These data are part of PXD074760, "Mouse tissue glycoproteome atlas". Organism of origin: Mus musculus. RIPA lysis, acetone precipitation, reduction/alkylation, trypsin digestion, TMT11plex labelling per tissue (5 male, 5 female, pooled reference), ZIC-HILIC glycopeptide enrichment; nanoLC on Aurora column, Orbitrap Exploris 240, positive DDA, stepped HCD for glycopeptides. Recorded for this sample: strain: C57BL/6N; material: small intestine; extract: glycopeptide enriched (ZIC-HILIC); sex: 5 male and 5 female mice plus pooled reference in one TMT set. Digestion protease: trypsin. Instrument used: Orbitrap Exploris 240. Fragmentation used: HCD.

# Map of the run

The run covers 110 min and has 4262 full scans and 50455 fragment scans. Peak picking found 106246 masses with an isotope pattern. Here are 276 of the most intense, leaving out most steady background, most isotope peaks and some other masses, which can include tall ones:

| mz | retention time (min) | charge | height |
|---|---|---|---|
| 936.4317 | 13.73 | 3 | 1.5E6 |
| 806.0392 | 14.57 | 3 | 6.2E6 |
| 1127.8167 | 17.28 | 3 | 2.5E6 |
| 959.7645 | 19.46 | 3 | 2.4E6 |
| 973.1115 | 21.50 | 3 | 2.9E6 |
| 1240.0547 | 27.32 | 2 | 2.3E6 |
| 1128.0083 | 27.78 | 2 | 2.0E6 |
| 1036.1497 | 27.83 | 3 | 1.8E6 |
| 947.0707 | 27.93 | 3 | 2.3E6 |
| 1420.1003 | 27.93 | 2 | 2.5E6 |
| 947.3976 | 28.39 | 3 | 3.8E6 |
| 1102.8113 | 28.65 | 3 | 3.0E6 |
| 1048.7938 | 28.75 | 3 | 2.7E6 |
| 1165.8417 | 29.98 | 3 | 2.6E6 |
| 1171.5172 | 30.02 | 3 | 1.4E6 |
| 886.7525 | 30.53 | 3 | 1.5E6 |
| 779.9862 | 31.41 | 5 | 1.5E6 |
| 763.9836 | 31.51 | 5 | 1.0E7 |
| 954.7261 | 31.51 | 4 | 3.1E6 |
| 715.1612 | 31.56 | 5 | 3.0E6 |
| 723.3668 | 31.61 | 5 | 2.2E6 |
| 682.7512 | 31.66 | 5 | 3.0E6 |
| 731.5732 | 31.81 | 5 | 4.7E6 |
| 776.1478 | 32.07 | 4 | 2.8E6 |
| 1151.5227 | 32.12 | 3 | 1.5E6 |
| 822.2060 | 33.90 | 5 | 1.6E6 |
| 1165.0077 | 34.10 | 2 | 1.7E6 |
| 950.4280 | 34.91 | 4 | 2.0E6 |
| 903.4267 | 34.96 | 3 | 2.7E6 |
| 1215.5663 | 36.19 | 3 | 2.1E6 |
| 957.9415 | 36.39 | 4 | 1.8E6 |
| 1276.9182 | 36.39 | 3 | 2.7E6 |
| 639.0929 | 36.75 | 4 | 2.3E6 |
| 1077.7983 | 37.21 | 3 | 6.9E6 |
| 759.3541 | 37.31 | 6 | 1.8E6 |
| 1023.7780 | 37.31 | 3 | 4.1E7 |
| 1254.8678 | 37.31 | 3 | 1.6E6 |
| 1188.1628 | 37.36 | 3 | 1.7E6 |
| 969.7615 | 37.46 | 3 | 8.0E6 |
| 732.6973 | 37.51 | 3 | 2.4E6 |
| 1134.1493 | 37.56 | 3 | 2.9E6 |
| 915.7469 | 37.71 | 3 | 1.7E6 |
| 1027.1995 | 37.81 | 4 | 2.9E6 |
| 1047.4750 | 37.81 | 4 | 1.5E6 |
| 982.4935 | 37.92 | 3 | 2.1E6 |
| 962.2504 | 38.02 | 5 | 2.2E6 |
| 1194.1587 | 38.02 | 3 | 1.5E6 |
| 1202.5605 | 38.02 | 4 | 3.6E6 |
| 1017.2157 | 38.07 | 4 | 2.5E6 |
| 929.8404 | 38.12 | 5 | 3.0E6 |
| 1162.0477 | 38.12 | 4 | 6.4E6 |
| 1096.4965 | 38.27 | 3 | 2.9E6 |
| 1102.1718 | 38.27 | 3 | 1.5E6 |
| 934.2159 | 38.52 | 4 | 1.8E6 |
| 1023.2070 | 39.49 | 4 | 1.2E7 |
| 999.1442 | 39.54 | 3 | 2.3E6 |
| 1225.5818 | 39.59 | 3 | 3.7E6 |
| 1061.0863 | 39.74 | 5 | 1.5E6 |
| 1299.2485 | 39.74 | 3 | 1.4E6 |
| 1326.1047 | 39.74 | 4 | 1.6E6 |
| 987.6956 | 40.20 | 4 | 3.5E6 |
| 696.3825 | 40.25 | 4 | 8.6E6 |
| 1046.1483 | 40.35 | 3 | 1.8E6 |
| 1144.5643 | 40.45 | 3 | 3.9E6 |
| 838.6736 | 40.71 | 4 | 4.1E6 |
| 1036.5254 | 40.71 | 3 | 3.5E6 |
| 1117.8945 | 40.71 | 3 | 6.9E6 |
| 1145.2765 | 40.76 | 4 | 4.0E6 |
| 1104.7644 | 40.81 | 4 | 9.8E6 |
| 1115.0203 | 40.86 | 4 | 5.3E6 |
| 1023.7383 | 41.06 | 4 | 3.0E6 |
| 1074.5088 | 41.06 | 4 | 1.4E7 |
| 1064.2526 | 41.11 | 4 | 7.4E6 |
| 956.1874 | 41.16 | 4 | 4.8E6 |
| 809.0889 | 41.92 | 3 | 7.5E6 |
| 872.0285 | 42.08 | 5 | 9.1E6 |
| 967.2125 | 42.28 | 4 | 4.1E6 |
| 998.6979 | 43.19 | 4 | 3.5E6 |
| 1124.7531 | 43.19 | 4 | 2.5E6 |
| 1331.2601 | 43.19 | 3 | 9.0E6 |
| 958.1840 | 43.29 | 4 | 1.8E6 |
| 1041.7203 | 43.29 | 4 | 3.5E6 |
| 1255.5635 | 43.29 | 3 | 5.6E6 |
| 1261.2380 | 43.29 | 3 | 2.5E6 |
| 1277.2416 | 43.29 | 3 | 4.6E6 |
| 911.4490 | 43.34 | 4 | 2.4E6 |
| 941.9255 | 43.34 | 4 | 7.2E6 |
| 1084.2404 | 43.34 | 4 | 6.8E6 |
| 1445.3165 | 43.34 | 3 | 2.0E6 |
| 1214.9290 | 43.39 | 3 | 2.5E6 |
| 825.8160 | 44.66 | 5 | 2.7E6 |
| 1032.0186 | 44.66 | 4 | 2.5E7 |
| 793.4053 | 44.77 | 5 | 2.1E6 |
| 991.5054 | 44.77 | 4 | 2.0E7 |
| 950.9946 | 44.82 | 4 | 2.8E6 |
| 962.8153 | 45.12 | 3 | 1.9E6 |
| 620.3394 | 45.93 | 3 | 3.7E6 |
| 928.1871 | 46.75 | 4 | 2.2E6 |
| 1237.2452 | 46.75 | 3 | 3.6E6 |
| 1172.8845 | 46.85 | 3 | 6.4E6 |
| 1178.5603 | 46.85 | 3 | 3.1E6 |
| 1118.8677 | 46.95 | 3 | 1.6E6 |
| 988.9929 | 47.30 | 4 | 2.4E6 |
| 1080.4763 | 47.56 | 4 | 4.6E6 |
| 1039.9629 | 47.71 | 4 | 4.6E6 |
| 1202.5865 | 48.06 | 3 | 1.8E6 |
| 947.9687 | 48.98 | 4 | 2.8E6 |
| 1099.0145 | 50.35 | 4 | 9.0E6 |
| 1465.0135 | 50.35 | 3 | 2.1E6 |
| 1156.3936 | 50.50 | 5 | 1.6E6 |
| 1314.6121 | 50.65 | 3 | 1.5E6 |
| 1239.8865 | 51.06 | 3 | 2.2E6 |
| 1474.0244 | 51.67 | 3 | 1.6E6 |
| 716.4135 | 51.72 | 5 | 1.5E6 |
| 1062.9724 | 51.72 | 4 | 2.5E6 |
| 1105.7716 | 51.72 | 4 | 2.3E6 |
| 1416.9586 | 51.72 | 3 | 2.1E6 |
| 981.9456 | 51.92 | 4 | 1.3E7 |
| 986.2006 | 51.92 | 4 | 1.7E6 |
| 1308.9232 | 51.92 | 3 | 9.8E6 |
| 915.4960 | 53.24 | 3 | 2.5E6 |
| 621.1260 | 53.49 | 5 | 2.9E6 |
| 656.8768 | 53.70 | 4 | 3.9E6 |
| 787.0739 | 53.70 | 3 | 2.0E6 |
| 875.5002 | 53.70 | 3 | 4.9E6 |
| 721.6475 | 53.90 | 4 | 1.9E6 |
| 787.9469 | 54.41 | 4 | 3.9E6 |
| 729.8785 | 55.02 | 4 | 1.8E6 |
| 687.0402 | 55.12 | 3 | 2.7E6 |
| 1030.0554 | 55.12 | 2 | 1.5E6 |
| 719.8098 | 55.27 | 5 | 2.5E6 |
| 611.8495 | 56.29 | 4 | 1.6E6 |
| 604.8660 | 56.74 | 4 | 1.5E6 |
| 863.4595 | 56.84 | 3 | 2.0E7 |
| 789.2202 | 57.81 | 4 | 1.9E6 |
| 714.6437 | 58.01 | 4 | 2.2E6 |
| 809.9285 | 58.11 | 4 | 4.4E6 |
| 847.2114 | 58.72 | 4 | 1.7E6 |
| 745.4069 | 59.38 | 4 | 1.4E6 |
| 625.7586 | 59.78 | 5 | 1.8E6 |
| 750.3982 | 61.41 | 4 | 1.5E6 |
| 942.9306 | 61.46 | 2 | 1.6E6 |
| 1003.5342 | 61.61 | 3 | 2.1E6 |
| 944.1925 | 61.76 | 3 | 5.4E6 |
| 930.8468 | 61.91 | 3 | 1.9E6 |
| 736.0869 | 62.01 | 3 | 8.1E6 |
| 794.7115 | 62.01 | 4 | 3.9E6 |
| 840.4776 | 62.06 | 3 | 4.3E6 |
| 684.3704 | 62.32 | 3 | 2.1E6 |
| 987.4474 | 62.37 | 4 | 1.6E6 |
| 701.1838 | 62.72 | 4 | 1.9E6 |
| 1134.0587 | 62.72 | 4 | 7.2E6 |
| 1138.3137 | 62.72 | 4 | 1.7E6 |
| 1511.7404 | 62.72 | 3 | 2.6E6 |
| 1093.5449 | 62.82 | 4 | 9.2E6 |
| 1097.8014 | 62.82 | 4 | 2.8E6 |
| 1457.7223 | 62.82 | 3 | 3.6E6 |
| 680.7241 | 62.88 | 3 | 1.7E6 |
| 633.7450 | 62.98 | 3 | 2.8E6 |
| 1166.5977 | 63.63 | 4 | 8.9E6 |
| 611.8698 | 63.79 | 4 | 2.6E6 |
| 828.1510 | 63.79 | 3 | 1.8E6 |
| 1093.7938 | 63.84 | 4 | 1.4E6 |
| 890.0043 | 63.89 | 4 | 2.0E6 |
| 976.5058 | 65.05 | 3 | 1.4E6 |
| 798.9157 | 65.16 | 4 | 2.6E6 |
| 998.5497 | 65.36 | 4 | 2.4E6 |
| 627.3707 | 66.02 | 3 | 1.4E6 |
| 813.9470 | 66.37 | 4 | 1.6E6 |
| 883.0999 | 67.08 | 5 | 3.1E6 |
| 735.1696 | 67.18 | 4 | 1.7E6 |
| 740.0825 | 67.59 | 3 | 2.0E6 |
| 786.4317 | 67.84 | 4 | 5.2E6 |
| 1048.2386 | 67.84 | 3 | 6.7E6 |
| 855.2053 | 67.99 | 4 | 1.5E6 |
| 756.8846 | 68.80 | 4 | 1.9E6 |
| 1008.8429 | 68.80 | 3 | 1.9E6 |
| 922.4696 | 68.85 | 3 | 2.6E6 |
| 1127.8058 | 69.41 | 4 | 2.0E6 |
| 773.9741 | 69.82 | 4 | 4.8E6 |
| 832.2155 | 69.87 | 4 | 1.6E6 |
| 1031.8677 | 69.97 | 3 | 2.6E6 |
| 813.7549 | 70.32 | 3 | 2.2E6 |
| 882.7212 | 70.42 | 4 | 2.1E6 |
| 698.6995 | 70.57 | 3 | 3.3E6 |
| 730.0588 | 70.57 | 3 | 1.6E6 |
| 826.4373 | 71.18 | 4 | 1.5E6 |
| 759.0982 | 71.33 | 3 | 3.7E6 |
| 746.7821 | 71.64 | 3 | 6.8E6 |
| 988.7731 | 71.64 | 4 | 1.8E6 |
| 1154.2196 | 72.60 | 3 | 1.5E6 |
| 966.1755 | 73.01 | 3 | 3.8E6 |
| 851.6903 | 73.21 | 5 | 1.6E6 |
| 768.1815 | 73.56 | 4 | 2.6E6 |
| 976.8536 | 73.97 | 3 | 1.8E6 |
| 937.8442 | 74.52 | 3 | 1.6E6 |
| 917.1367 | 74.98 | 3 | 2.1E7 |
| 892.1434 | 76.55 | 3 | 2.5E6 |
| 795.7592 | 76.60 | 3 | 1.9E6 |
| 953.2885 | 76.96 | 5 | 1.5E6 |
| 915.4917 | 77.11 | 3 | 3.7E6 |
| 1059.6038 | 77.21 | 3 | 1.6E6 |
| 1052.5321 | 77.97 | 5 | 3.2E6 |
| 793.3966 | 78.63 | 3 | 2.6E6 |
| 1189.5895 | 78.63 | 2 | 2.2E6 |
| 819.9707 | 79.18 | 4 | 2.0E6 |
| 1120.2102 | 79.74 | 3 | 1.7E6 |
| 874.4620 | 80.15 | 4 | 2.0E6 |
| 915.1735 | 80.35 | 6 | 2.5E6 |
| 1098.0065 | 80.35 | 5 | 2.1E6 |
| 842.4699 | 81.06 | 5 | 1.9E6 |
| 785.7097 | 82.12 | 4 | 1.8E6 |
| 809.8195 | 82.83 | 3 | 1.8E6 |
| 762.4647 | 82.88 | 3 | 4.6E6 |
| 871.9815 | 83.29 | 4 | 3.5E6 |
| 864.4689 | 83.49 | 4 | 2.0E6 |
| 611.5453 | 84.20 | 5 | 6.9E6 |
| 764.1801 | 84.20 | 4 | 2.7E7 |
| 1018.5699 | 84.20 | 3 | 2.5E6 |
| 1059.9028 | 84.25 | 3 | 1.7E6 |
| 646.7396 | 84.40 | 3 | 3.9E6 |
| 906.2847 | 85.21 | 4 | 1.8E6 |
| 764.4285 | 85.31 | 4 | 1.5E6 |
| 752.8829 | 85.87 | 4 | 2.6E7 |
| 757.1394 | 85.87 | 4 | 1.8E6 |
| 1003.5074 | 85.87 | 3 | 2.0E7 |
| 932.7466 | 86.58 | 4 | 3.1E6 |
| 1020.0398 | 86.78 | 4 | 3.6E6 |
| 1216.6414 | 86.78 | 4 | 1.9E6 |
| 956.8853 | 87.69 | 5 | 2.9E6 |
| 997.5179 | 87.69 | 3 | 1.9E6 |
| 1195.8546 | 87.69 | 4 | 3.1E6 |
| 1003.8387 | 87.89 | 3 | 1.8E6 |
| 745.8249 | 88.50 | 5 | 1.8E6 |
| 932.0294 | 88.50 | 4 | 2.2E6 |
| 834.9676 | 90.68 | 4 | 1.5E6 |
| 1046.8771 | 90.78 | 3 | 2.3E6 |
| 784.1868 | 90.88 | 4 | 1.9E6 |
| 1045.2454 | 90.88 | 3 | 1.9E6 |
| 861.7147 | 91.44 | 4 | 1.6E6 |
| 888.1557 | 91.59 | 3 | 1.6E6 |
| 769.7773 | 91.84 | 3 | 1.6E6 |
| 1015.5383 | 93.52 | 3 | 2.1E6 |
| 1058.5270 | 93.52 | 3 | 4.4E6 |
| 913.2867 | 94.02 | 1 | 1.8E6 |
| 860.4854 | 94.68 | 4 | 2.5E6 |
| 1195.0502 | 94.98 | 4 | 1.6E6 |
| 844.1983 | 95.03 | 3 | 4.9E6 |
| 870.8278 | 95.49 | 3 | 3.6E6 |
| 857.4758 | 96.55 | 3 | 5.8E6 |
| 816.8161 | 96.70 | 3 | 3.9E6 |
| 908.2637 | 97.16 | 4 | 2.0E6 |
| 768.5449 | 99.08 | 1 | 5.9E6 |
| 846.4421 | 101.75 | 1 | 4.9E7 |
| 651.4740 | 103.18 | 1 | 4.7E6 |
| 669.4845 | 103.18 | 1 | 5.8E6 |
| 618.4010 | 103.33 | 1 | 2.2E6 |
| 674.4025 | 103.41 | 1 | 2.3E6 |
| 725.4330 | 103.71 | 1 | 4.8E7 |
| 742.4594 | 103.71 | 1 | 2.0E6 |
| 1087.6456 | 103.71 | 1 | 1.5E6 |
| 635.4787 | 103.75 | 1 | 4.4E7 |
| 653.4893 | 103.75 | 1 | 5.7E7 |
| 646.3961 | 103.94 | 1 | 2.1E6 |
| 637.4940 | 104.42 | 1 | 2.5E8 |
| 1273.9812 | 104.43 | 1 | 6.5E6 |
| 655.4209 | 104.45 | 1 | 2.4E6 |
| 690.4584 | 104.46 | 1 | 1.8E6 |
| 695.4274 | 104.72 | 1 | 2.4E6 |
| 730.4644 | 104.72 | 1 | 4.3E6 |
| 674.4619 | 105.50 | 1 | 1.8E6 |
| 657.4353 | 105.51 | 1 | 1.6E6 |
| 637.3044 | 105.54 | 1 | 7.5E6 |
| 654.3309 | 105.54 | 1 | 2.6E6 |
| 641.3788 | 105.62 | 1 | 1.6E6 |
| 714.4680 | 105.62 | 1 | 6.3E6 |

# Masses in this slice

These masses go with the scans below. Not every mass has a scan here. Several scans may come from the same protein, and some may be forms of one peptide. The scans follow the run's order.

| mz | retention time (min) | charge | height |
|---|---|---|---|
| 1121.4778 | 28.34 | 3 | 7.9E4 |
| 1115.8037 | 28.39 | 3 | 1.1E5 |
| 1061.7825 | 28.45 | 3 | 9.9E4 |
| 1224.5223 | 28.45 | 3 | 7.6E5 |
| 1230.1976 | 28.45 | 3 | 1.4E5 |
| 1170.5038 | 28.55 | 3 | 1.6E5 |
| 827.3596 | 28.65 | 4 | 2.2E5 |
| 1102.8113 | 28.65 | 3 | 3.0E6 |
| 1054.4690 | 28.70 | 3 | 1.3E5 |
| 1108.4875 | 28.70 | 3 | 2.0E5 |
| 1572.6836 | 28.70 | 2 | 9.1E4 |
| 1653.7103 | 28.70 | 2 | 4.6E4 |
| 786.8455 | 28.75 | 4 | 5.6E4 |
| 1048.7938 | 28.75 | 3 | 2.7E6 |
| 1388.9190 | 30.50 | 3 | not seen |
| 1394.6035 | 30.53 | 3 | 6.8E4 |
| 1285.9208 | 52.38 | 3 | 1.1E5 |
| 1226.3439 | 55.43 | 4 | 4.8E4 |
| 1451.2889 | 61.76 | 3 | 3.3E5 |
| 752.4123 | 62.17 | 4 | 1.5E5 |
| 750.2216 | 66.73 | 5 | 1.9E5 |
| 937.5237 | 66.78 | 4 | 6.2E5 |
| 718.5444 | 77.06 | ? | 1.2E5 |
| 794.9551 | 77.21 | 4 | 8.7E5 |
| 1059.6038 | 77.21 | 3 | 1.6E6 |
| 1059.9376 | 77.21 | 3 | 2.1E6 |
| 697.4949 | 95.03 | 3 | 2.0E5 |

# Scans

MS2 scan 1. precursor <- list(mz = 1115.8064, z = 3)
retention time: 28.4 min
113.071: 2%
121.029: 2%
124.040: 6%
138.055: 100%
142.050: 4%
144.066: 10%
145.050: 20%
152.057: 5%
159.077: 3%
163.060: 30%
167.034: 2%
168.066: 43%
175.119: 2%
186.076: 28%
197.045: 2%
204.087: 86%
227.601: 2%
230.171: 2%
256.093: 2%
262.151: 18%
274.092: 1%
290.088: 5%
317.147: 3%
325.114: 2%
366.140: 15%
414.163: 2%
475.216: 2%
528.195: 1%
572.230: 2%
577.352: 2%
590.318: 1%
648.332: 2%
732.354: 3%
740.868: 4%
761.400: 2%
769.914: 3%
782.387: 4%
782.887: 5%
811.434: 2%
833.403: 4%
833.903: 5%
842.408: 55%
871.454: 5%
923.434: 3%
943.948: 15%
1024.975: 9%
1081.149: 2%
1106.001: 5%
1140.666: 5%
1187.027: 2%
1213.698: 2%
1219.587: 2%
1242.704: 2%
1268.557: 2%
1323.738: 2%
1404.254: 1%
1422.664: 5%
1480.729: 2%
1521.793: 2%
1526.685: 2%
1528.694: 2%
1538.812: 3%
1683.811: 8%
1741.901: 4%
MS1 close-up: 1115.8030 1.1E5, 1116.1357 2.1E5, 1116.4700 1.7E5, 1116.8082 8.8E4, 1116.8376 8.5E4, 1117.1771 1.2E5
Peaks accounted for: 175.119 -> y1 +R; 262.151 -> y2 +S; 648.332 -> y6; 590.318 -> b3 +(+229.16)-SC(+57.02)I; 833.403 -> b5 +NE; 1219.587 -> b9; 138.055 -> oxonium HexNAc fragment; 144.066 -> oxonium HexNAc fragment; 168.066 -> oxonium HexNAc-2H2O; 186.076 -> oxonium HexNAc-H2O; 204.087 -> oxonium HexNAc; 366.140 -> oxonium HexHexNAc; 528.195 -> oxonium Hex2HexNAc; 740.868 -> Y0++; 842.408 -> Y1++; 943.948 -> Y2++; 1024.975 -> Y3++; 1106.001 -> Y4++; 1187.027 -> Y5++; 1480.729 -> Y0; 1683.811 -> Y1; 159.077 -> internal-SA; 230.171 -> intact tag
Candidate sequences:
* (+229.16)-SC(+57.02)INESAIDSR carrying about 1865 Da of N-glycan of unsettled composition: highly likely, 90%
Protein: Neprilysin (Mme, Q61391)

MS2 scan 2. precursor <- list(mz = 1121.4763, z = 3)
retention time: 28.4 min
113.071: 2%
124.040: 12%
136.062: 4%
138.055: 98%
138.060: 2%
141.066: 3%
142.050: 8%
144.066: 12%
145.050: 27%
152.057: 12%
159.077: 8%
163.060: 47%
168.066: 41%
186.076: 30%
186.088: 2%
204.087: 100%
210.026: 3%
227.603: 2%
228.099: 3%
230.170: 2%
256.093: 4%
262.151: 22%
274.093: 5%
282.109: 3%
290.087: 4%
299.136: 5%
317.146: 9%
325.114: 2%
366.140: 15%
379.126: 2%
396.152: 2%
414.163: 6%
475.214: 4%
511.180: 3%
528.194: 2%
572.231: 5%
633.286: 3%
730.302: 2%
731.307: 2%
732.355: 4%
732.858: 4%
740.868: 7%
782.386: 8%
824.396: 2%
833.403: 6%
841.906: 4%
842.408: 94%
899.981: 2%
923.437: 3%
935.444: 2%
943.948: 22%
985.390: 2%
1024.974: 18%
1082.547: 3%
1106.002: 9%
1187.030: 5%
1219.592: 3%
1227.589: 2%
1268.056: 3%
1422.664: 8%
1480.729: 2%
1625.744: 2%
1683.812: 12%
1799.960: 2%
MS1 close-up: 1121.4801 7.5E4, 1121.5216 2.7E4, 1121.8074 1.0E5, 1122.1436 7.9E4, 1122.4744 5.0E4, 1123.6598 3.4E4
Peaks accounted for: 262.151 -> y2 +SR; 833.403 -> b5; 1219.592 -> b9; 138.055 -> oxonium HexNAc fragment; 144.066 -> oxonium HexNAc fragment; 168.066 -> oxonium HexNAc-2H2O; 186.076 -> oxonium HexNAc-H2O; 204.087 -> oxonium HexNAc; 274.093 -> oxonium NeuAc-H2O; 366.140 -> oxonium HexHexNAc; 528.194 -> oxonium Hex2HexNAc; 740.868 -> Y0++; 842.408 -> Y1++; 943.948 -> Y2++; 1024.974 -> Y3++; 1106.002 -> Y4++; 1187.030 -> Y5++; 1480.729 -> Y0; 1683.812 -> Y1; 141.066 -> internal-SA-H2O; 159.077 -> internal-SA; 230.170 -> intact tag
Candidate sequences:
* (+229.16)-SC(+57.02)INESAIDSR, glycosylated (about 1882 Da of glycan, composition uncertain): highly likely, 90%
Protein: Neprilysin (Mme, Q61391)

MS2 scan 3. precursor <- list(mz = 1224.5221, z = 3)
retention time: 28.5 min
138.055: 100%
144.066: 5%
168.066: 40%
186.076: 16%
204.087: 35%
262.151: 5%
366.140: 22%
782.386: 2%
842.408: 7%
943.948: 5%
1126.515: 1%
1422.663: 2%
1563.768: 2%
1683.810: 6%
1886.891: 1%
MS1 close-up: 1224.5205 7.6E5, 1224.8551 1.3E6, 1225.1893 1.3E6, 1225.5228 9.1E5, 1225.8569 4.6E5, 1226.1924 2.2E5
Peaks accounted for: no assignments
Candidate sequences: unassigned

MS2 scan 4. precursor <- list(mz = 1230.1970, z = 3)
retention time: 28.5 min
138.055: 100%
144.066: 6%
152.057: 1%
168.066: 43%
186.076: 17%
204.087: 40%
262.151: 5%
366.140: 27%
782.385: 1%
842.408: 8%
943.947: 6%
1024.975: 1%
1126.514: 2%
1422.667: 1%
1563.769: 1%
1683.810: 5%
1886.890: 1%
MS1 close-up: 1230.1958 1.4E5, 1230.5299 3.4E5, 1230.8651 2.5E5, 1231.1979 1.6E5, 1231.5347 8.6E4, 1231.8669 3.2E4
Peaks accounted for: no assignments
Candidate sequences: no reliable match

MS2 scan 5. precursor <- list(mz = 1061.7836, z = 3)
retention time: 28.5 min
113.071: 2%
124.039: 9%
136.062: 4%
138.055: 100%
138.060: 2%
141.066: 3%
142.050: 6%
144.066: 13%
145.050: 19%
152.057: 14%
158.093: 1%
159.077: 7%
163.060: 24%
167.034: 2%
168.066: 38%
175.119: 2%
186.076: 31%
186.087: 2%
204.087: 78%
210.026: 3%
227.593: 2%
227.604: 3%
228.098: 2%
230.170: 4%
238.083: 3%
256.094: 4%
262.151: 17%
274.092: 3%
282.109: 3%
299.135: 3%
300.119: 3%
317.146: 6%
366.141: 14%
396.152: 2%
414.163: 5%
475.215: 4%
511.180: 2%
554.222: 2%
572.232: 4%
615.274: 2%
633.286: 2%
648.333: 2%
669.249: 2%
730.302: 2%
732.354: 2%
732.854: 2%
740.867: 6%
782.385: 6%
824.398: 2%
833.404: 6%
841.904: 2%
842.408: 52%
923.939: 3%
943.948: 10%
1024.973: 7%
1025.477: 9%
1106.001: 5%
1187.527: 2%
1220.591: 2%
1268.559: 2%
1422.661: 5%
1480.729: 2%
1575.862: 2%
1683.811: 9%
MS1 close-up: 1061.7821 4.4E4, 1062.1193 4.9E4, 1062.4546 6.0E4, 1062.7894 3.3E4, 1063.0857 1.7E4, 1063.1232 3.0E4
Peaks accounted for: 175.119 -> y1 +R; 262.151 -> y2 +S; 648.333 -> y6; 833.404 -> b5; 158.093 -> y1-NH3; 138.055 -> oxonium HexNAc fragment; 144.066 -> oxonium HexNAc fragment; 168.066 -> oxonium HexNAc-2H2O; 186.076 -> oxonium HexNAc-H2O; 204.087 -> oxonium HexNAc; 366.141 -> oxonium HexHexNAc; 740.867 -> Y0++; 842.408 -> Y1++; 943.948 -> Y2++; 1024.973 -> Y3++; 1106.001 -> Y4++; 1480.729 -> Y0; 1683.811 -> Y1; 141.066 -> internal-SA-H2O; 159.077 -> internal-SA; 230.170 -> intact tag; 1025.477 -> Y3++ M+1
Candidate sequences:
* (+229.16)-SC(+57.02)INESAIDSR carrying about 1703 Da of N-glycan of unsettled composition: highly likely, 90%
Protein: Neprilysin (Mme, Q61391)

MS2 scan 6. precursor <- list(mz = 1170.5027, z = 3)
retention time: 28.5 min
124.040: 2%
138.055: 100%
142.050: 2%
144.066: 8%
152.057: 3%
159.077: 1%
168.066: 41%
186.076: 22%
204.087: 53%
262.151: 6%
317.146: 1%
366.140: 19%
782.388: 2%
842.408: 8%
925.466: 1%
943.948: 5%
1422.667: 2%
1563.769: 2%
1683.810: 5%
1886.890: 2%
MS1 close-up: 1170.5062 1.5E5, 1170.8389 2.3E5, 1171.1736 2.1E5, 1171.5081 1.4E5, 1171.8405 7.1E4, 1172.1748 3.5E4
Peaks accounted for: no assignments
Candidate sequences: unassigned

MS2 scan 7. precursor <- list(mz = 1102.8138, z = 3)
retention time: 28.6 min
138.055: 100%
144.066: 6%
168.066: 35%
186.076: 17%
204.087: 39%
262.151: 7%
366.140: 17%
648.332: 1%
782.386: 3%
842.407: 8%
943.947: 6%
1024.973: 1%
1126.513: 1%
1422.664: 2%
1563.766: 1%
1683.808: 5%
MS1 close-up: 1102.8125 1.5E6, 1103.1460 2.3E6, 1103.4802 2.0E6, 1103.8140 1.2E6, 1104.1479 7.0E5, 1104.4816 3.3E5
Peaks accounted for: 262.151 -> y2 +SR; 648.332 -> y6; 138.055 -> oxonium HexNAc fragment; 144.066 -> oxonium HexNAc fragment; 168.066 -> oxonium HexNAc-2H2O; 186.076 -> oxonium HexNAc-H2O; 204.087 -> oxonium HexNAc; 366.140 -> oxonium HexHexNAc; 842.407 -> Y1++; 943.947 -> Y2++; 1024.973 -> Y3++; 1683.808 -> Y1
Candidate sequences:
* (+229.16)-SC(+57.02)INESAIDSR, glycosylated (about 1826 Da of glycan, composition uncertain): highly likely, 90%
Protein: Neprilysin (Mme, Q61391)

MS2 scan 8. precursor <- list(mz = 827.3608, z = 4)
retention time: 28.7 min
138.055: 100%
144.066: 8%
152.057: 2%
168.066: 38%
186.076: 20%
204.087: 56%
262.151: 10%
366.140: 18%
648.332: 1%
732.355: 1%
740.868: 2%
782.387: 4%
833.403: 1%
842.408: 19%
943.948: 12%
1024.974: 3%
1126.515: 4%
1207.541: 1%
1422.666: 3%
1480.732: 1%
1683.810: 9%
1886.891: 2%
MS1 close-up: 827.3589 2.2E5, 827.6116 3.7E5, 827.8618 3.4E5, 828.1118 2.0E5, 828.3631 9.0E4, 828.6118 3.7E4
Peaks accounted for: 262.151 -> y2 +SR; 648.332 -> y6; 833.403 -> b5; 138.055 -> oxonium HexNAc fragment; 144.066 -> oxonium HexNAc fragment; 168.066 -> oxonium HexNAc-2H2O; 186.076 -> oxonium HexNAc-H2O; 204.087 -> oxonium HexNAc; 366.140 -> oxonium HexHexNAc; 740.868 -> Y0++; 842.408 -> Y1++; 943.948 -> Y2++; 1024.974 -> Y3++; 1480.732 -> Y0; 1683.810 -> Y1; 1886.891 -> Y2
Candidate sequences:
* (+229.16)-SC(+57.02)INESAIDSR carrying about 1826 Da of N-glycan of unsettled composition: highly likely, 90%
Protein: Neprilysin (Mme, Q61391)

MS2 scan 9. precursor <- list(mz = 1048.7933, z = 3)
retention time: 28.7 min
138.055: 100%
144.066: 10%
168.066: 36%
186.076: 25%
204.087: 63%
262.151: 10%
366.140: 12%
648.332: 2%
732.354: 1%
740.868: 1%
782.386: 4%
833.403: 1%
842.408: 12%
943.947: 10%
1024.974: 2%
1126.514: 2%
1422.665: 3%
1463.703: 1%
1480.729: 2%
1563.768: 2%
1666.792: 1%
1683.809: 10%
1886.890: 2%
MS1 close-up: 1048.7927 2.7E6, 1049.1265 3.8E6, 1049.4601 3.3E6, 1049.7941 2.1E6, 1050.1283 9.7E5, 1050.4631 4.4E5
Peaks accounted for: 262.151 -> y2 +SR; 648.332 -> y6; 833.403 -> b5; 138.055 -> oxonium HexNAc fragment; 144.066 -> oxonium HexNAc fragment; 168.066 -> oxonium HexNAc-2H2O; 186.076 -> oxonium HexNAc-H2O; 204.087 -> oxonium HexNAc; 366.140 -> oxonium HexHexNAc; 740.868 -> Y0++; 842.408 -> Y1++; 943.947 -> Y2++; 1024.974 -> Y3++; 1480.729 -> Y0; 1683.809 -> Y1; 1886.890 -> Y2
Candidate sequences:
* (+229.16)-SC(+57.02)INESAIDSR carrying about 1664 Da of N-glycan of unsettled composition: highly likely, 90%
Protein: Neprilysin (Mme, Q61391)

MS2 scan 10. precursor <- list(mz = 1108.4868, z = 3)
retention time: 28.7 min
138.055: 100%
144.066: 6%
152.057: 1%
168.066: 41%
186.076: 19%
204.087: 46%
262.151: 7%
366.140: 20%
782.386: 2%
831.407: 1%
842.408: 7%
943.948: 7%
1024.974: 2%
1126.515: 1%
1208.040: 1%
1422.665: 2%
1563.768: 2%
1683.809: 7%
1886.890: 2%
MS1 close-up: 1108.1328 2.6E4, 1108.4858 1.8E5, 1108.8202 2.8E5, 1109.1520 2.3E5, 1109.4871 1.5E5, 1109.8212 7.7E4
Peaks accounted for: no assignments
Candidate sequences: unknown

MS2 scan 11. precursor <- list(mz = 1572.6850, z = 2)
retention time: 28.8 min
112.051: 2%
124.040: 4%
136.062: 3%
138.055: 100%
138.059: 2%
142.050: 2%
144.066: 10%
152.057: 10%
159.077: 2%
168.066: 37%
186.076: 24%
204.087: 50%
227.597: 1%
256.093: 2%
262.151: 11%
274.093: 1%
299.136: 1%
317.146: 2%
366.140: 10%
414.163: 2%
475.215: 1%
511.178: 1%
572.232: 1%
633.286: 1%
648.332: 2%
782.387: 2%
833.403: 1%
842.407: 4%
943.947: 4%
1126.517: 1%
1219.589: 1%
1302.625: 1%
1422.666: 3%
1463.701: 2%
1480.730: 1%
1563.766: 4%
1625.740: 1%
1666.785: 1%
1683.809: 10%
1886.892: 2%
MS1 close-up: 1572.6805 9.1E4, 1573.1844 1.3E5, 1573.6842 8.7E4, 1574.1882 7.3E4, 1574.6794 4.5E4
Peaks accounted for: 262.151 -> y2 +SR; 648.332 -> y6; 833.403 -> b5; 1219.589 -> b9; 138.055 -> oxonium HexNAc fragment; 144.066 -> oxonium HexNAc fragment; 168.066 -> oxonium HexNAc-2H2O; 186.076 -> oxonium HexNAc-H2O; 204.087 -> oxonium HexNAc; 366.140 -> oxonium HexHexNAc; 842.407 -> Y1++; 943.947 -> Y2++; 1480.730 -> Y0; 1683.809 -> Y1; 1886.892 -> Y2; 159.077 -> internal-SA
Candidate sequences:
* (+229.16)-SC(+57.02)INESAIDSR with an N-glycan of about 1664 Da, composition not settled: highly likely, 90%
Protein: Neprilysin (Mme, Q61391)

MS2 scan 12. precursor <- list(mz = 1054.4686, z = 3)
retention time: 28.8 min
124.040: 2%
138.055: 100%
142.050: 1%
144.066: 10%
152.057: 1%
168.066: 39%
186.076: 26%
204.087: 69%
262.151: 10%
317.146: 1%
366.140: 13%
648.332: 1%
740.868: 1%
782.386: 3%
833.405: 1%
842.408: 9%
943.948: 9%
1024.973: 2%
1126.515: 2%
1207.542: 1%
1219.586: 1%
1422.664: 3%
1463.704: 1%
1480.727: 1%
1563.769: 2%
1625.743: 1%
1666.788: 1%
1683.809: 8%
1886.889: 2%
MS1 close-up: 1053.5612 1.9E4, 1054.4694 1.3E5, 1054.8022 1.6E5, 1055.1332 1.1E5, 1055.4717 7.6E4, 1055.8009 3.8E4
Peaks accounted for: 262.151 -> y2 +SR; 648.332 -> y6; 833.405 -> b5; 1219.586 -> b9; 138.055 -> oxonium HexNAc fragment; 144.066 -> oxonium HexNAc fragment; 168.066 -> oxonium HexNAc-2H2O; 186.076 -> oxonium HexNAc-H2O; 204.087 -> oxonium HexNAc; 366.140 -> oxonium HexHexNAc; 740.868 -> Y0++; 842.408 -> Y1++; 943.948 -> Y2++; 1024.973 -> Y3++; 1480.727 -> Y0; 1683.809 -> Y1; 1886.889 -> Y2
Candidate sequences:
* (+229.16)-SC(+57.02)INESAIDSR carrying about 1679 Da of N-glycan of unsettled composition, taking the precursor as the M+2 isotope peak: highly likely, 90%
Protein: Neprilysin (Mme, Q61391)

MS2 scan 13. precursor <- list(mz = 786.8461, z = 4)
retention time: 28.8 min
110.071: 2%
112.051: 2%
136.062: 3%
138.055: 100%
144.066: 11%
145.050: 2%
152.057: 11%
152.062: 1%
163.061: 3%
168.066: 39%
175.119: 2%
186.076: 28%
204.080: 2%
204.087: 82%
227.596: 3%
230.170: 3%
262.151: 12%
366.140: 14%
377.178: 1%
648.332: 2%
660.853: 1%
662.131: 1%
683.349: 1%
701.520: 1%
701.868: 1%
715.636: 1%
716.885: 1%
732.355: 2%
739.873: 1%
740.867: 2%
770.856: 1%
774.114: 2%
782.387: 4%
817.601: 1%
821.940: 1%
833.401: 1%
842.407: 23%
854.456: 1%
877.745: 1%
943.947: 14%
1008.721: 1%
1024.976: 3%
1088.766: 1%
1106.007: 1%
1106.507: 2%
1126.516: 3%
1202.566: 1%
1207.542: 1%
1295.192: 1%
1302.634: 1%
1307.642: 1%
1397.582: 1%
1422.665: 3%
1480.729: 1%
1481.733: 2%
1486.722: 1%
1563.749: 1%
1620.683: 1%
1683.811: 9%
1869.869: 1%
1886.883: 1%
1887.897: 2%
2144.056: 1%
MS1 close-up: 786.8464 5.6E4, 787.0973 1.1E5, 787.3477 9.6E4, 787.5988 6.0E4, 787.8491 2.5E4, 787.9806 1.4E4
Peaks accounted for: 175.119 -> y1 +R; 262.151 -> y2 +S; 377.178 -> y3 +D; 648.332 -> y6 +SAI; 833.401 -> b5; 1202.566 -> b9-NH3; 138.055 -> oxonium HexNAc fragment; 144.066 -> oxonium HexNAc fragment; 168.066 -> oxonium HexNAc-2H2O; 186.076 -> oxonium HexNAc-H2O; 204.087 -> oxonium HexNAc; 366.140 -> oxonium HexHexNAc; 740.867 -> Y0++; 842.407 -> Y1++; 943.947 -> Y2++; 1024.976 -> Y3++; 1106.007 -> Y4++; 1480.729 -> Y0; 1683.811 -> Y1; 1886.883 -> Y2; 230.170 -> intact tag; 1106.507 -> Y4++ M+1; 1481.733 -> Y0 M+1; 1887.897 -> Y2 M+1
Candidate sequences:
* (+229.16)-SC(+57.02)INESAIDSR carrying about 1664 Da of N-glycan of unsettled composition: highly likely, 90%
Protein: Neprilysin (Mme, Q61391)

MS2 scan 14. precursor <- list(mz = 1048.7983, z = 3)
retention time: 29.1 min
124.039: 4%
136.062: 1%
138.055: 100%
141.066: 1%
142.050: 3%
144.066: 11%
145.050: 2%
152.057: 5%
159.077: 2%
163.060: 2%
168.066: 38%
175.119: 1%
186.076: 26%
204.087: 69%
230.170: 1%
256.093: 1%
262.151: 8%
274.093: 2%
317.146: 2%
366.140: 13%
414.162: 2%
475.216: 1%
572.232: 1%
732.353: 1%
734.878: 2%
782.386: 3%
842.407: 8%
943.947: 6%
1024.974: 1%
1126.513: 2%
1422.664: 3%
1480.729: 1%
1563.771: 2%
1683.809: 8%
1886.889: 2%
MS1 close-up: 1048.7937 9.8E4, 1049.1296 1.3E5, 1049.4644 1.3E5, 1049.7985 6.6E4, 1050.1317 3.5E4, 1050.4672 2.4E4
Peaks accounted for: 175.119 -> y1 +R; 262.151 -> y2 +S; 138.055 -> oxonium HexNAc fragment; 144.066 -> oxonium HexNAc fragment; 168.066 -> oxonium HexNAc-2H2O; 186.076 -> oxonium HexNAc-H2O; 204.087 -> oxonium HexNAc; 366.140 -> oxonium HexHexNAc; 842.407 -> Y1++; 943.947 -> Y2++; 1024.974 -> Y3++; 1480.729 -> Y0; 1683.809 -> Y1; 1886.889 -> Y2; 141.066 -> internal-SA-H2O; 159.077 -> internal-SA; 230.170 -> intact tag
Candidate sequences:
* (+229.16)-SC(+57.02)INESAIDSR with an N-glycan of about 1664 Da, composition not settled: highly likely, 90%
Protein: Neprilysin (Mme, Q61391)

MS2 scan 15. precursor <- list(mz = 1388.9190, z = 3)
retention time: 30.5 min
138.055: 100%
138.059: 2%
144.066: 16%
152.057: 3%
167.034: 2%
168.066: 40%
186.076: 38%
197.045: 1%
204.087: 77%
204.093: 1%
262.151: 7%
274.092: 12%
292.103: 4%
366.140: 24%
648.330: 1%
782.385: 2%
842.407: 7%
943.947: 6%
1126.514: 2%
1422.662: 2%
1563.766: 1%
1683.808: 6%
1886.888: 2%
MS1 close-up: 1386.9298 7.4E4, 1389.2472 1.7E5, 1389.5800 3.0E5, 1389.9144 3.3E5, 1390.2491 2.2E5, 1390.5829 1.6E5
Peaks accounted for: 262.151 -> y2 +SR; 648.330 -> y6; 138.055 -> oxonium HexNAc fragment; 144.066 -> oxonium HexNAc fragment; 168.066 -> oxonium HexNAc-2H2O; 186.076 -> oxonium HexNAc-H2O; 204.087 -> oxonium HexNAc; 274.092 -> oxonium NeuAc-H2O; 292.103 -> oxonium NeuAc; 366.140 -> oxonium HexHexNAc; 842.407 -> Y1++; 943.947 -> Y2++; 1683.808 -> Y1; 1886.888 -> Y2
Candidate sequences:
* (+229.16)-SC(+57.02)INESAIDSR carrying about 2684 Da of N-glycan of unsettled composition: highly likely, 90%
Protein: Neprilysin (Mme, Q61391)

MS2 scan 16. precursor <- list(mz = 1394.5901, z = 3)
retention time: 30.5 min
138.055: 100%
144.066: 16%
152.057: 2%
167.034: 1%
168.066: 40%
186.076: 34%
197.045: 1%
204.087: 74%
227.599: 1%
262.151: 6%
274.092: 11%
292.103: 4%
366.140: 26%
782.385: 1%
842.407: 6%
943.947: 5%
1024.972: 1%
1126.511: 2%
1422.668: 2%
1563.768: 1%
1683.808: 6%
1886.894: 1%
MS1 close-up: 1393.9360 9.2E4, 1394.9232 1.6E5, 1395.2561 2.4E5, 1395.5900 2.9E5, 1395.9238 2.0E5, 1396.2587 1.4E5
Peaks accounted for: no assignments
Candidate sequences: none found

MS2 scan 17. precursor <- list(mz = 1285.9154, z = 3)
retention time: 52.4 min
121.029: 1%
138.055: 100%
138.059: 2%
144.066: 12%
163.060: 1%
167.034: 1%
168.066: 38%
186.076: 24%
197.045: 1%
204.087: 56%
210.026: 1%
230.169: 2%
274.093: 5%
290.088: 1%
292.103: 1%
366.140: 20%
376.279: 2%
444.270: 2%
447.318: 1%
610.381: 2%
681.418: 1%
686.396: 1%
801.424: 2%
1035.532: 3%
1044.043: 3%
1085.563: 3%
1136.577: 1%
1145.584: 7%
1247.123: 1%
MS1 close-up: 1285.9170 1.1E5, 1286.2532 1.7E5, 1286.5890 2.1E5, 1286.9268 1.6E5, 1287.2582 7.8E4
Peaks accounted for: 376.279 -> y1 +K(+229.16); 447.318 -> y2 +A; 610.381 -> y3 +Y; 681.418 -> y4 +A; 444.270 -> b2 +(+229.16)-VD; 686.396 -> b4 +LE; 801.424 -> b5 +D; 138.055 -> oxonium HexNAc fragment; 144.066 -> oxonium HexNAc fragment; 168.066 -> oxonium HexNAc-2H2O; 186.076 -> oxonium HexNAc-H2O; 204.087 -> oxonium HexNAc; 366.140 -> oxonium HexHexNAc; 1044.043 -> Y0++; 1145.584 -> Y1++; 1247.123 -> Y2++
Candidate sequences:
* (+229.16)-VDLEDFENNTAYAK(+229.16) carrying about 1769 Da of N-glycan of unsettled composition: highly likely, 90%
Protein: Microfibril-associated glycoprotein 4 (Mfap4, Q9D1H9)

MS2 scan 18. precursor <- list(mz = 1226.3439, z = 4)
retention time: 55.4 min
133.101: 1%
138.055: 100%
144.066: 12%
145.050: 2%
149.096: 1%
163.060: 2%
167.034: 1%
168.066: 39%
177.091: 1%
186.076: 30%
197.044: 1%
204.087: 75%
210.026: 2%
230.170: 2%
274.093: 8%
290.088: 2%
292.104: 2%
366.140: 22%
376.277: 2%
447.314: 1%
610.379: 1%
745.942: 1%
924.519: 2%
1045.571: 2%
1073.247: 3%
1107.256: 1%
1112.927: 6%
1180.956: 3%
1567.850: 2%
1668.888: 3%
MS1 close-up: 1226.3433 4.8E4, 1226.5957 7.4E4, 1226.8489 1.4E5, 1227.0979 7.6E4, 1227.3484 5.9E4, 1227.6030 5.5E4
Peaks accounted for: no assignments
Candidate sequences: unassigned

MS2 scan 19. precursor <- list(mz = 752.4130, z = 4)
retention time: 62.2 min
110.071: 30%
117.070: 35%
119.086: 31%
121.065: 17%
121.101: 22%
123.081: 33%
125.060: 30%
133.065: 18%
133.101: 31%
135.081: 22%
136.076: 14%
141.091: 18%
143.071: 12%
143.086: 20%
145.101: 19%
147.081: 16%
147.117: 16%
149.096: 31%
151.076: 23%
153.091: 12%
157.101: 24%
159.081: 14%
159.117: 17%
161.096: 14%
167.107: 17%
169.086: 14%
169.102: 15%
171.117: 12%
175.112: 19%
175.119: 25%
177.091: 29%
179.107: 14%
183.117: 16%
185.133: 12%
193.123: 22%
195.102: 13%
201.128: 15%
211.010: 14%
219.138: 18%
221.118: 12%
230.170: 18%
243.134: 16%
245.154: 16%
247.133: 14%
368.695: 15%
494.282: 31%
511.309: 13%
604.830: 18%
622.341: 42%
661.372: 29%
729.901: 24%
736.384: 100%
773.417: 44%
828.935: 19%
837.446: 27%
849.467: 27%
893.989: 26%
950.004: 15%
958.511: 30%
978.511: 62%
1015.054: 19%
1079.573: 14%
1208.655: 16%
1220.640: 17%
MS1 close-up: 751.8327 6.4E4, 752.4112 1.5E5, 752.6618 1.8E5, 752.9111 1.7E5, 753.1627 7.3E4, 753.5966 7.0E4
Peaks accounted for: 175.119 -> y1 +R; 1208.655 -> y8; 604.830 -> y8++; 661.372 -> y9++ +L; 729.901 -> y10++ +H; 773.417 -> y11++ +S; 837.446 -> y12++ +Q; 893.989 -> y13++ +L; 958.511 -> y14++ +E; 1015.054 -> y15++ +I; 1079.573 -> y16++ +E; 494.282 -> b2 +(+229.16)-TY; 622.341 -> b3 +Q; 736.384 -> b4 +N; 849.467 -> b5 +L; 978.511 -> b6 +E; 1220.640 -> b8 +IE; 828.935 -> y12-NH3++; 950.004 -> y14-NH3++; 243.134 -> internal-LE; 110.071 -> imm H; 136.076 -> imm Y; 230.170 -> intact tag
Candidate sequences:
* (+229.16)-TYQNLEIELQSHLSMK(+229.16)ESLER: almost certain, 99%
Protein: Keratin, type I cytoskeletal 20 (Krt20, Q9D312) (or a close relative)

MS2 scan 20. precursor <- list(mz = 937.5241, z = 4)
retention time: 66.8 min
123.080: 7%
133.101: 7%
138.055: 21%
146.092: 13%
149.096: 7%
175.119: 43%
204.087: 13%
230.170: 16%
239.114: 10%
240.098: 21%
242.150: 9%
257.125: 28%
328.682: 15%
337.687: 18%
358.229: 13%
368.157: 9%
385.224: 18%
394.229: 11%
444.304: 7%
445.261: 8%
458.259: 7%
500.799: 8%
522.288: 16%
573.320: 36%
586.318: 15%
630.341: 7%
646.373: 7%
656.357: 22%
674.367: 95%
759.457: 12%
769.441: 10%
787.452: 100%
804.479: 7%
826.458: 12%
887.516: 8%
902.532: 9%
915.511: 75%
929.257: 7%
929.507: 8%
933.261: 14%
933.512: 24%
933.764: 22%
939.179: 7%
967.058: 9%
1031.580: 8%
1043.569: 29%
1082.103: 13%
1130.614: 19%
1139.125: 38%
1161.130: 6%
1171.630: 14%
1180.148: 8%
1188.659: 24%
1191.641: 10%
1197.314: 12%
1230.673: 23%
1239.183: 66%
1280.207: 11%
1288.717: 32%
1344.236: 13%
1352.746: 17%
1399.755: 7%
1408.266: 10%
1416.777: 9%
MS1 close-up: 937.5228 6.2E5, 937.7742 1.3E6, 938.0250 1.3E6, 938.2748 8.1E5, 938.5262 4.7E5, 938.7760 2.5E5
Peaks accounted for: 175.119 -> y1 +R; 444.304 -> y3 +LR; 500.799 -> y8++; 902.532 -> y13++; 967.058 -> y14++ +E; 1031.580 -> y15++ +E; 1082.103 -> y16++ +T; 1139.125 -> y17++ +N; 1188.659 -> y18++ +V; 1239.183 -> y19++ +T; 826.458 -> y19+++; 1288.717 -> y20++ +V; 1352.746 -> y21++ +Q; 1416.777 -> y22++ +Q; 1130.614 -> y27+++; 358.229 -> b1 +(+229.16)-Q; 445.261 -> b2 +S; 573.320 -> b3 +Q; 674.367 -> b4 +T; 787.452 -> b5 +L; 915.511 -> b6 +Q; 1043.569 -> b7 +Q; 1171.630 -> b8 +Q; 1191.641 -> b27+++; 630.341 -> y10-NH3++; 1180.148 -> y18-NH3++; 1230.673 -> y19-NH3++; 1280.207 -> y20-NH3++; 1344.236 -> y21-NH3++; 1408.266 -> y22-NH3++; 656.357 -> b4-H2O; 769.441 -> b5-H2O; 646.373 -> a4; 759.457 -> a5; 887.516 -> a6; 933.261 -> p-NH3++++; 242.150 -> internal-LQ; 257.125 -> internal-QQ; 230.170 -> intact tag; 933.512 -> p-NH3++++ M+1; 933.764 -> p-NH3++++ M+2
Candidate sequences:
* (+229.16)-QSQTLQQQVTVNTEELK(+229.16)GFEVQVTELRR: almost certain, 99%
Protein: Keratin, type I cytoskeletal 20 (Krt20, Q9D312) (or a close relative)

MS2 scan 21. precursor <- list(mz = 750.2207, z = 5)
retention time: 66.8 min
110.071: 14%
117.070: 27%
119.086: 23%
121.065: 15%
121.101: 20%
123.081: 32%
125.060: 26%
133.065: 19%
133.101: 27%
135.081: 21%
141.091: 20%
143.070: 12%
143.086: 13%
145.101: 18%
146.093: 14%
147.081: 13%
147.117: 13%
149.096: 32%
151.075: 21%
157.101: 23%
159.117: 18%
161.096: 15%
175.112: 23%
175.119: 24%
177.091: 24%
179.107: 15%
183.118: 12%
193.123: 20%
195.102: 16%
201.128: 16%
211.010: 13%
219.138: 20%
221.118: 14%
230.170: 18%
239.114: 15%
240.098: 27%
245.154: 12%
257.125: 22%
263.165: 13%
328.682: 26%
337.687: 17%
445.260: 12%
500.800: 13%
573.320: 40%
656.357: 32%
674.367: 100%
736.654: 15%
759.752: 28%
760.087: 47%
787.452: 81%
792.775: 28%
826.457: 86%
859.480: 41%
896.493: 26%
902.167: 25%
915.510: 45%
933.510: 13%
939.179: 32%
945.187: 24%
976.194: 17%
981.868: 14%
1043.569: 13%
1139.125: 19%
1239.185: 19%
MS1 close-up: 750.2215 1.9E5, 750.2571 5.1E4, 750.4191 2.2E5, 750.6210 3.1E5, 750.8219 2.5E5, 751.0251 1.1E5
Same neutral mass as scan 20, at another charge and at about the same time. The peaks in common include that scan's b5, b6, b7, y1, y8++, y17++, y19++ and y19+++.
Peaks accounted for: 175.119 -> y1 +R; 500.800 -> y8++; 1139.125 -> y17++; 759.752 -> y17+++; 792.775 -> y18+++ +V; 1239.185 -> y19++ +T; 826.457 -> y19+++; 859.480 -> y20+++ +V; 902.167 -> y21+++ +Q; 445.260 -> b2 +(+229.16)-QS; 573.320 -> b3 +Q; 674.367 -> b4 +T; 787.452 -> b5 +L; 915.510 -> b6 +Q; 1043.569 -> b7 +Q; 656.357 -> b4-H2O; 230.170 -> intact tag; 760.087 -> y17+++ M+1
Candidate sequences:
* (+229.16)-QSQTLQQQVTVNTEELK(+229.16)GFEVQVTELRR: highly likely, 90%
Protein: Keratin, type I cytoskeletal 20 (Krt20, Q9D312) (or a close relative)

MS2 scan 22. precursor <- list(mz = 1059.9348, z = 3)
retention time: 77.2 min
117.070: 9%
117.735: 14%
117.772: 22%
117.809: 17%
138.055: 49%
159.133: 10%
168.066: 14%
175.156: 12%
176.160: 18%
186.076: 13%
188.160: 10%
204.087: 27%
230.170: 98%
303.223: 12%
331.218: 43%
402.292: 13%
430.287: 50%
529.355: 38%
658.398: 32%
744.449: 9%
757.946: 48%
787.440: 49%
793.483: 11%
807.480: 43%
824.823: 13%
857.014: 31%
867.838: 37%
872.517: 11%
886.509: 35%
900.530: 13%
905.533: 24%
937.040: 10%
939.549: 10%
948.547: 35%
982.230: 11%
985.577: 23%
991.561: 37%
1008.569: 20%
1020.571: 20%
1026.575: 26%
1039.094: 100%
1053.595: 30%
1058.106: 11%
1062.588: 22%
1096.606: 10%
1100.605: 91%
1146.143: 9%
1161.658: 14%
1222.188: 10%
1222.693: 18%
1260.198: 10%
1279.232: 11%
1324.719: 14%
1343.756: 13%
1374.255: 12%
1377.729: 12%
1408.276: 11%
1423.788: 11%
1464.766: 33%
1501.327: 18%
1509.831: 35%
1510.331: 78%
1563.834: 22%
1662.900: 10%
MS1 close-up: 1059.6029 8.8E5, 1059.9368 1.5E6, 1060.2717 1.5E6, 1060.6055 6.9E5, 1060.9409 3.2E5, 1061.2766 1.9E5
Peaks accounted for: 1062.588 -> y7; 1161.658 -> y8 +V; 1377.729 -> y10 +SE; 1464.766 -> y11 +S; 1563.834 -> y12 +V; 1662.900 -> y13 +V; 1039.094 -> y15++ +GK(+229.16); 1096.606 -> y16++ +D; 1146.143 -> y17++ +V; 1260.198 -> y19++ +EV; 1324.719 -> y20++ +E; 1374.255 -> y21++ +V; 1423.788 -> y22++ +V; 331.218 -> b1 +(+229.16)-T; 430.287 -> b2 +V; 529.355 -> b3 +V; 658.398 -> b4 +E; 787.440 -> b5 +E; 886.509 -> b6 +V; 985.577 -> b7 +V; 1100.605 -> b8 +D; 757.946 -> b10++ +GK(+229.16); 807.480 -> b11++ +V; 857.014 -> b12++ +V; 900.530 -> b13++ +S; 1008.569 -> b15++ +SE; 1058.106 -> b16++ +V; 303.223 -> a1; 402.292 -> a2; 1053.595 -> p-H2O+++; 230.170 -> intact tag
Candidate sequences:
* (+229.16)-TVVEEVVDGK(+229.16)VVSSEVK(+229.16)EIEESV selected as M+1: almost certain, 99%
Protein: Keratin, type I cytoskeletal 20 (Krt20, Q9D312) (or a close relative)

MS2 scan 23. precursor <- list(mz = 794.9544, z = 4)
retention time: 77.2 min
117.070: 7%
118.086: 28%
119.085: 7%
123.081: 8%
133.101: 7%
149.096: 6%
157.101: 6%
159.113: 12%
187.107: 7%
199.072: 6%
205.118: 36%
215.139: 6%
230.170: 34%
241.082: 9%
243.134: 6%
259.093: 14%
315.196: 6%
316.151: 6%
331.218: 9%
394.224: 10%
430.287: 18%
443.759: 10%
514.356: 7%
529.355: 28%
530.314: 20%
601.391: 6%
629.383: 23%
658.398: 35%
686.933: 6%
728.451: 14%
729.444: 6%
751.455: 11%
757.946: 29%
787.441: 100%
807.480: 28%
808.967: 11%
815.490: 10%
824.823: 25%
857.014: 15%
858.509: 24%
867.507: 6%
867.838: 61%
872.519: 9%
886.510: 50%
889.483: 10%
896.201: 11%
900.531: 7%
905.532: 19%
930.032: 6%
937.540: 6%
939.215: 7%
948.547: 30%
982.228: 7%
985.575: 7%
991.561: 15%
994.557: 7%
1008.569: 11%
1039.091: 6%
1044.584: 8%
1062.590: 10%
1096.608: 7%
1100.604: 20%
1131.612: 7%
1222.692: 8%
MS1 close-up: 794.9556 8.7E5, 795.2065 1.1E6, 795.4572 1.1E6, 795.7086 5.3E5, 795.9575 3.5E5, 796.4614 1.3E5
Peaks accounted for: 118.086 -> y1 +V; 205.118 -> y2 +S; 1062.590 -> y7; 1039.091 -> y15++; 1096.608 -> y16++ +D; 331.218 -> b1 +(+229.16)-T; 430.287 -> b2 +V; 529.355 -> b3 +V; 658.398 -> b4 +E; 787.441 -> b5 +E; 886.510 -> b6 +V; 985.575 -> b7 +V; 1100.604 -> b8 +D; 757.946 -> b10++ +GK(+229.16); 807.480 -> b11++ +V; 857.014 -> b12++ +V; 900.531 -> b13++ +S; 1008.569 -> b15++ +SE; 824.823 -> b17+++ +VK(+229.16); 867.838 -> b18+++ +E; 905.532 -> b19+++ +I; 948.547 -> b20+++ +E; 991.561 -> b21+++ +E; 187.107 -> y2-H2O; 316.151 -> y3-H2O; 1044.584 -> y7-H2O; 858.509 -> a6; 215.139 -> internal-EI-CO; 241.082 -> internal-EE-H2O; 243.134 -> internal-EI; 259.093 -> internal-EE; 514.356 -> internal-GK(+229.16)V; 530.314 -> internal-DGK(+229.16); 629.383 -> internal-VDGK(+229.16); 230.170 -> intact tag
Candidate sequences:
* (+229.16)-TVVEEVVDGK(+229.16)VVSSEVK(+229.16)EIEESV: almost certain, 99%
Protein: Keratin, type I cytoskeletal 20 (Krt20, Q9D312) (or a close relative)

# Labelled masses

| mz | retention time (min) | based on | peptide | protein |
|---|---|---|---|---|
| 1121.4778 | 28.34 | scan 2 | (+229.16)-SC(+57.02)INESAIDSR, glycosylated (about 1882 Da of glycan, composition uncertain) | Mme |
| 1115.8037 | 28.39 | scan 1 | (+229.16)-SC(+57.02)INESAIDSR plus an N-glycan near 1865 Da; its composition is open | Mme |
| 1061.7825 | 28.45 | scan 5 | (+229.16)-SC(+57.02)INESAIDSR with an N-glycan of about 1703 Da, composition not settled | Mme |
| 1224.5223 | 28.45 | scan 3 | not assigned | - |
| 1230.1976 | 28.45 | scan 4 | not assigned | - |
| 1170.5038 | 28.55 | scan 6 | not assigned | - |
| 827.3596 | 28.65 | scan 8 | (+229.16)-SC(+57.02)INESAIDSR plus an N-glycan near 1826 Da; its composition is open | Mme |
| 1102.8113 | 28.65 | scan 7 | (+229.16)-SC(+57.02)INESAIDSR with an N-glycan of about 1826 Da, composition not settled | Mme |
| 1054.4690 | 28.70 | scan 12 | (+229.16)-SC(+57.02)INESAIDSR plus an N-glycan near 1679 Da; its composition is open, taking the precursor as the M+2 isotope peak | Mme |
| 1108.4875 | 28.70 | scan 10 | not assigned | - |
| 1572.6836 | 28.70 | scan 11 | (+229.16)-SC(+57.02)INESAIDSR plus an N-glycan near 1664 Da; its composition is open | Mme |
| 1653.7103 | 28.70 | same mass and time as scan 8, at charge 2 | (+229.16)-SC(+57.02)INESAIDSR carrying about 1826 Da of N-glycan of unsettled composition | Mme |
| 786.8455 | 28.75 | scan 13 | (+229.16)-SC(+57.02)INESAIDSR carrying about 1664 Da of N-glycan of unsettled composition | Mme |
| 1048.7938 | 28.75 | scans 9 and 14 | (+229.16)-SC(+57.02)INESAIDSR carrying about 1664 Da of N-glycan of unsettled composition | Mme |
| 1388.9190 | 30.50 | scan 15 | (+229.16)-SC(+57.02)INESAIDSR plus an N-glycan near 2684 Da; its composition is open | Mme |
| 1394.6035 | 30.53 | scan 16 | not assigned | - |
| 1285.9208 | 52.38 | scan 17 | (+229.16)-VDLEDFENNTAYAK(+229.16) carrying about 1769 Da of N-glycan of unsettled composition | Mfap4 |
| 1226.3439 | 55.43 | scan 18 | not assigned | - |
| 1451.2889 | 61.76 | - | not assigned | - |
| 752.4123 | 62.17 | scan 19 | (+229.16)-TYQNLEIELQSHLSMK(+229.16)ESLER | Krt20 (or a close relative) |
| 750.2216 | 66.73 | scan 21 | (+229.16)-QSQTLQQQVTVNTEELK(+229.16)GFEVQVTELRR | Krt20 (or a close relative) |
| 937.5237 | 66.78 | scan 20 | (+229.16)-QSQTLQQQVTVNTEELK(+229.16)GFEVQVTELRR | Krt20 (or a close relative) |
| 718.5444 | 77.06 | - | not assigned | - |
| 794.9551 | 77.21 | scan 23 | (+229.16)-TVVEEVVDGK(+229.16)VVSSEVK(+229.16)EIEESV | Krt20 (or a close relative) |
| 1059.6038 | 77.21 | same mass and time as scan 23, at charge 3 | (+229.16)-TVVEEVVDGK(+229.16)VVSSEVK(+229.16)EIEESV | Krt20 (or a close relative) |
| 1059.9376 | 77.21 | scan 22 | (+229.16)-TVVEEVVDGK(+229.16)VVSSEVK(+229.16)EIEESV selected as M+1 | Krt20 (or a close relative) |
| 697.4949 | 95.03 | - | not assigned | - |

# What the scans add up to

- Scans 19, 20, 21, 22 and 23: 3 peptides of Keratin, type I cytoskeletal 20 (Krt20, Q9D312). These scans cover residues 271-319 and 409-431 of its 431 residues.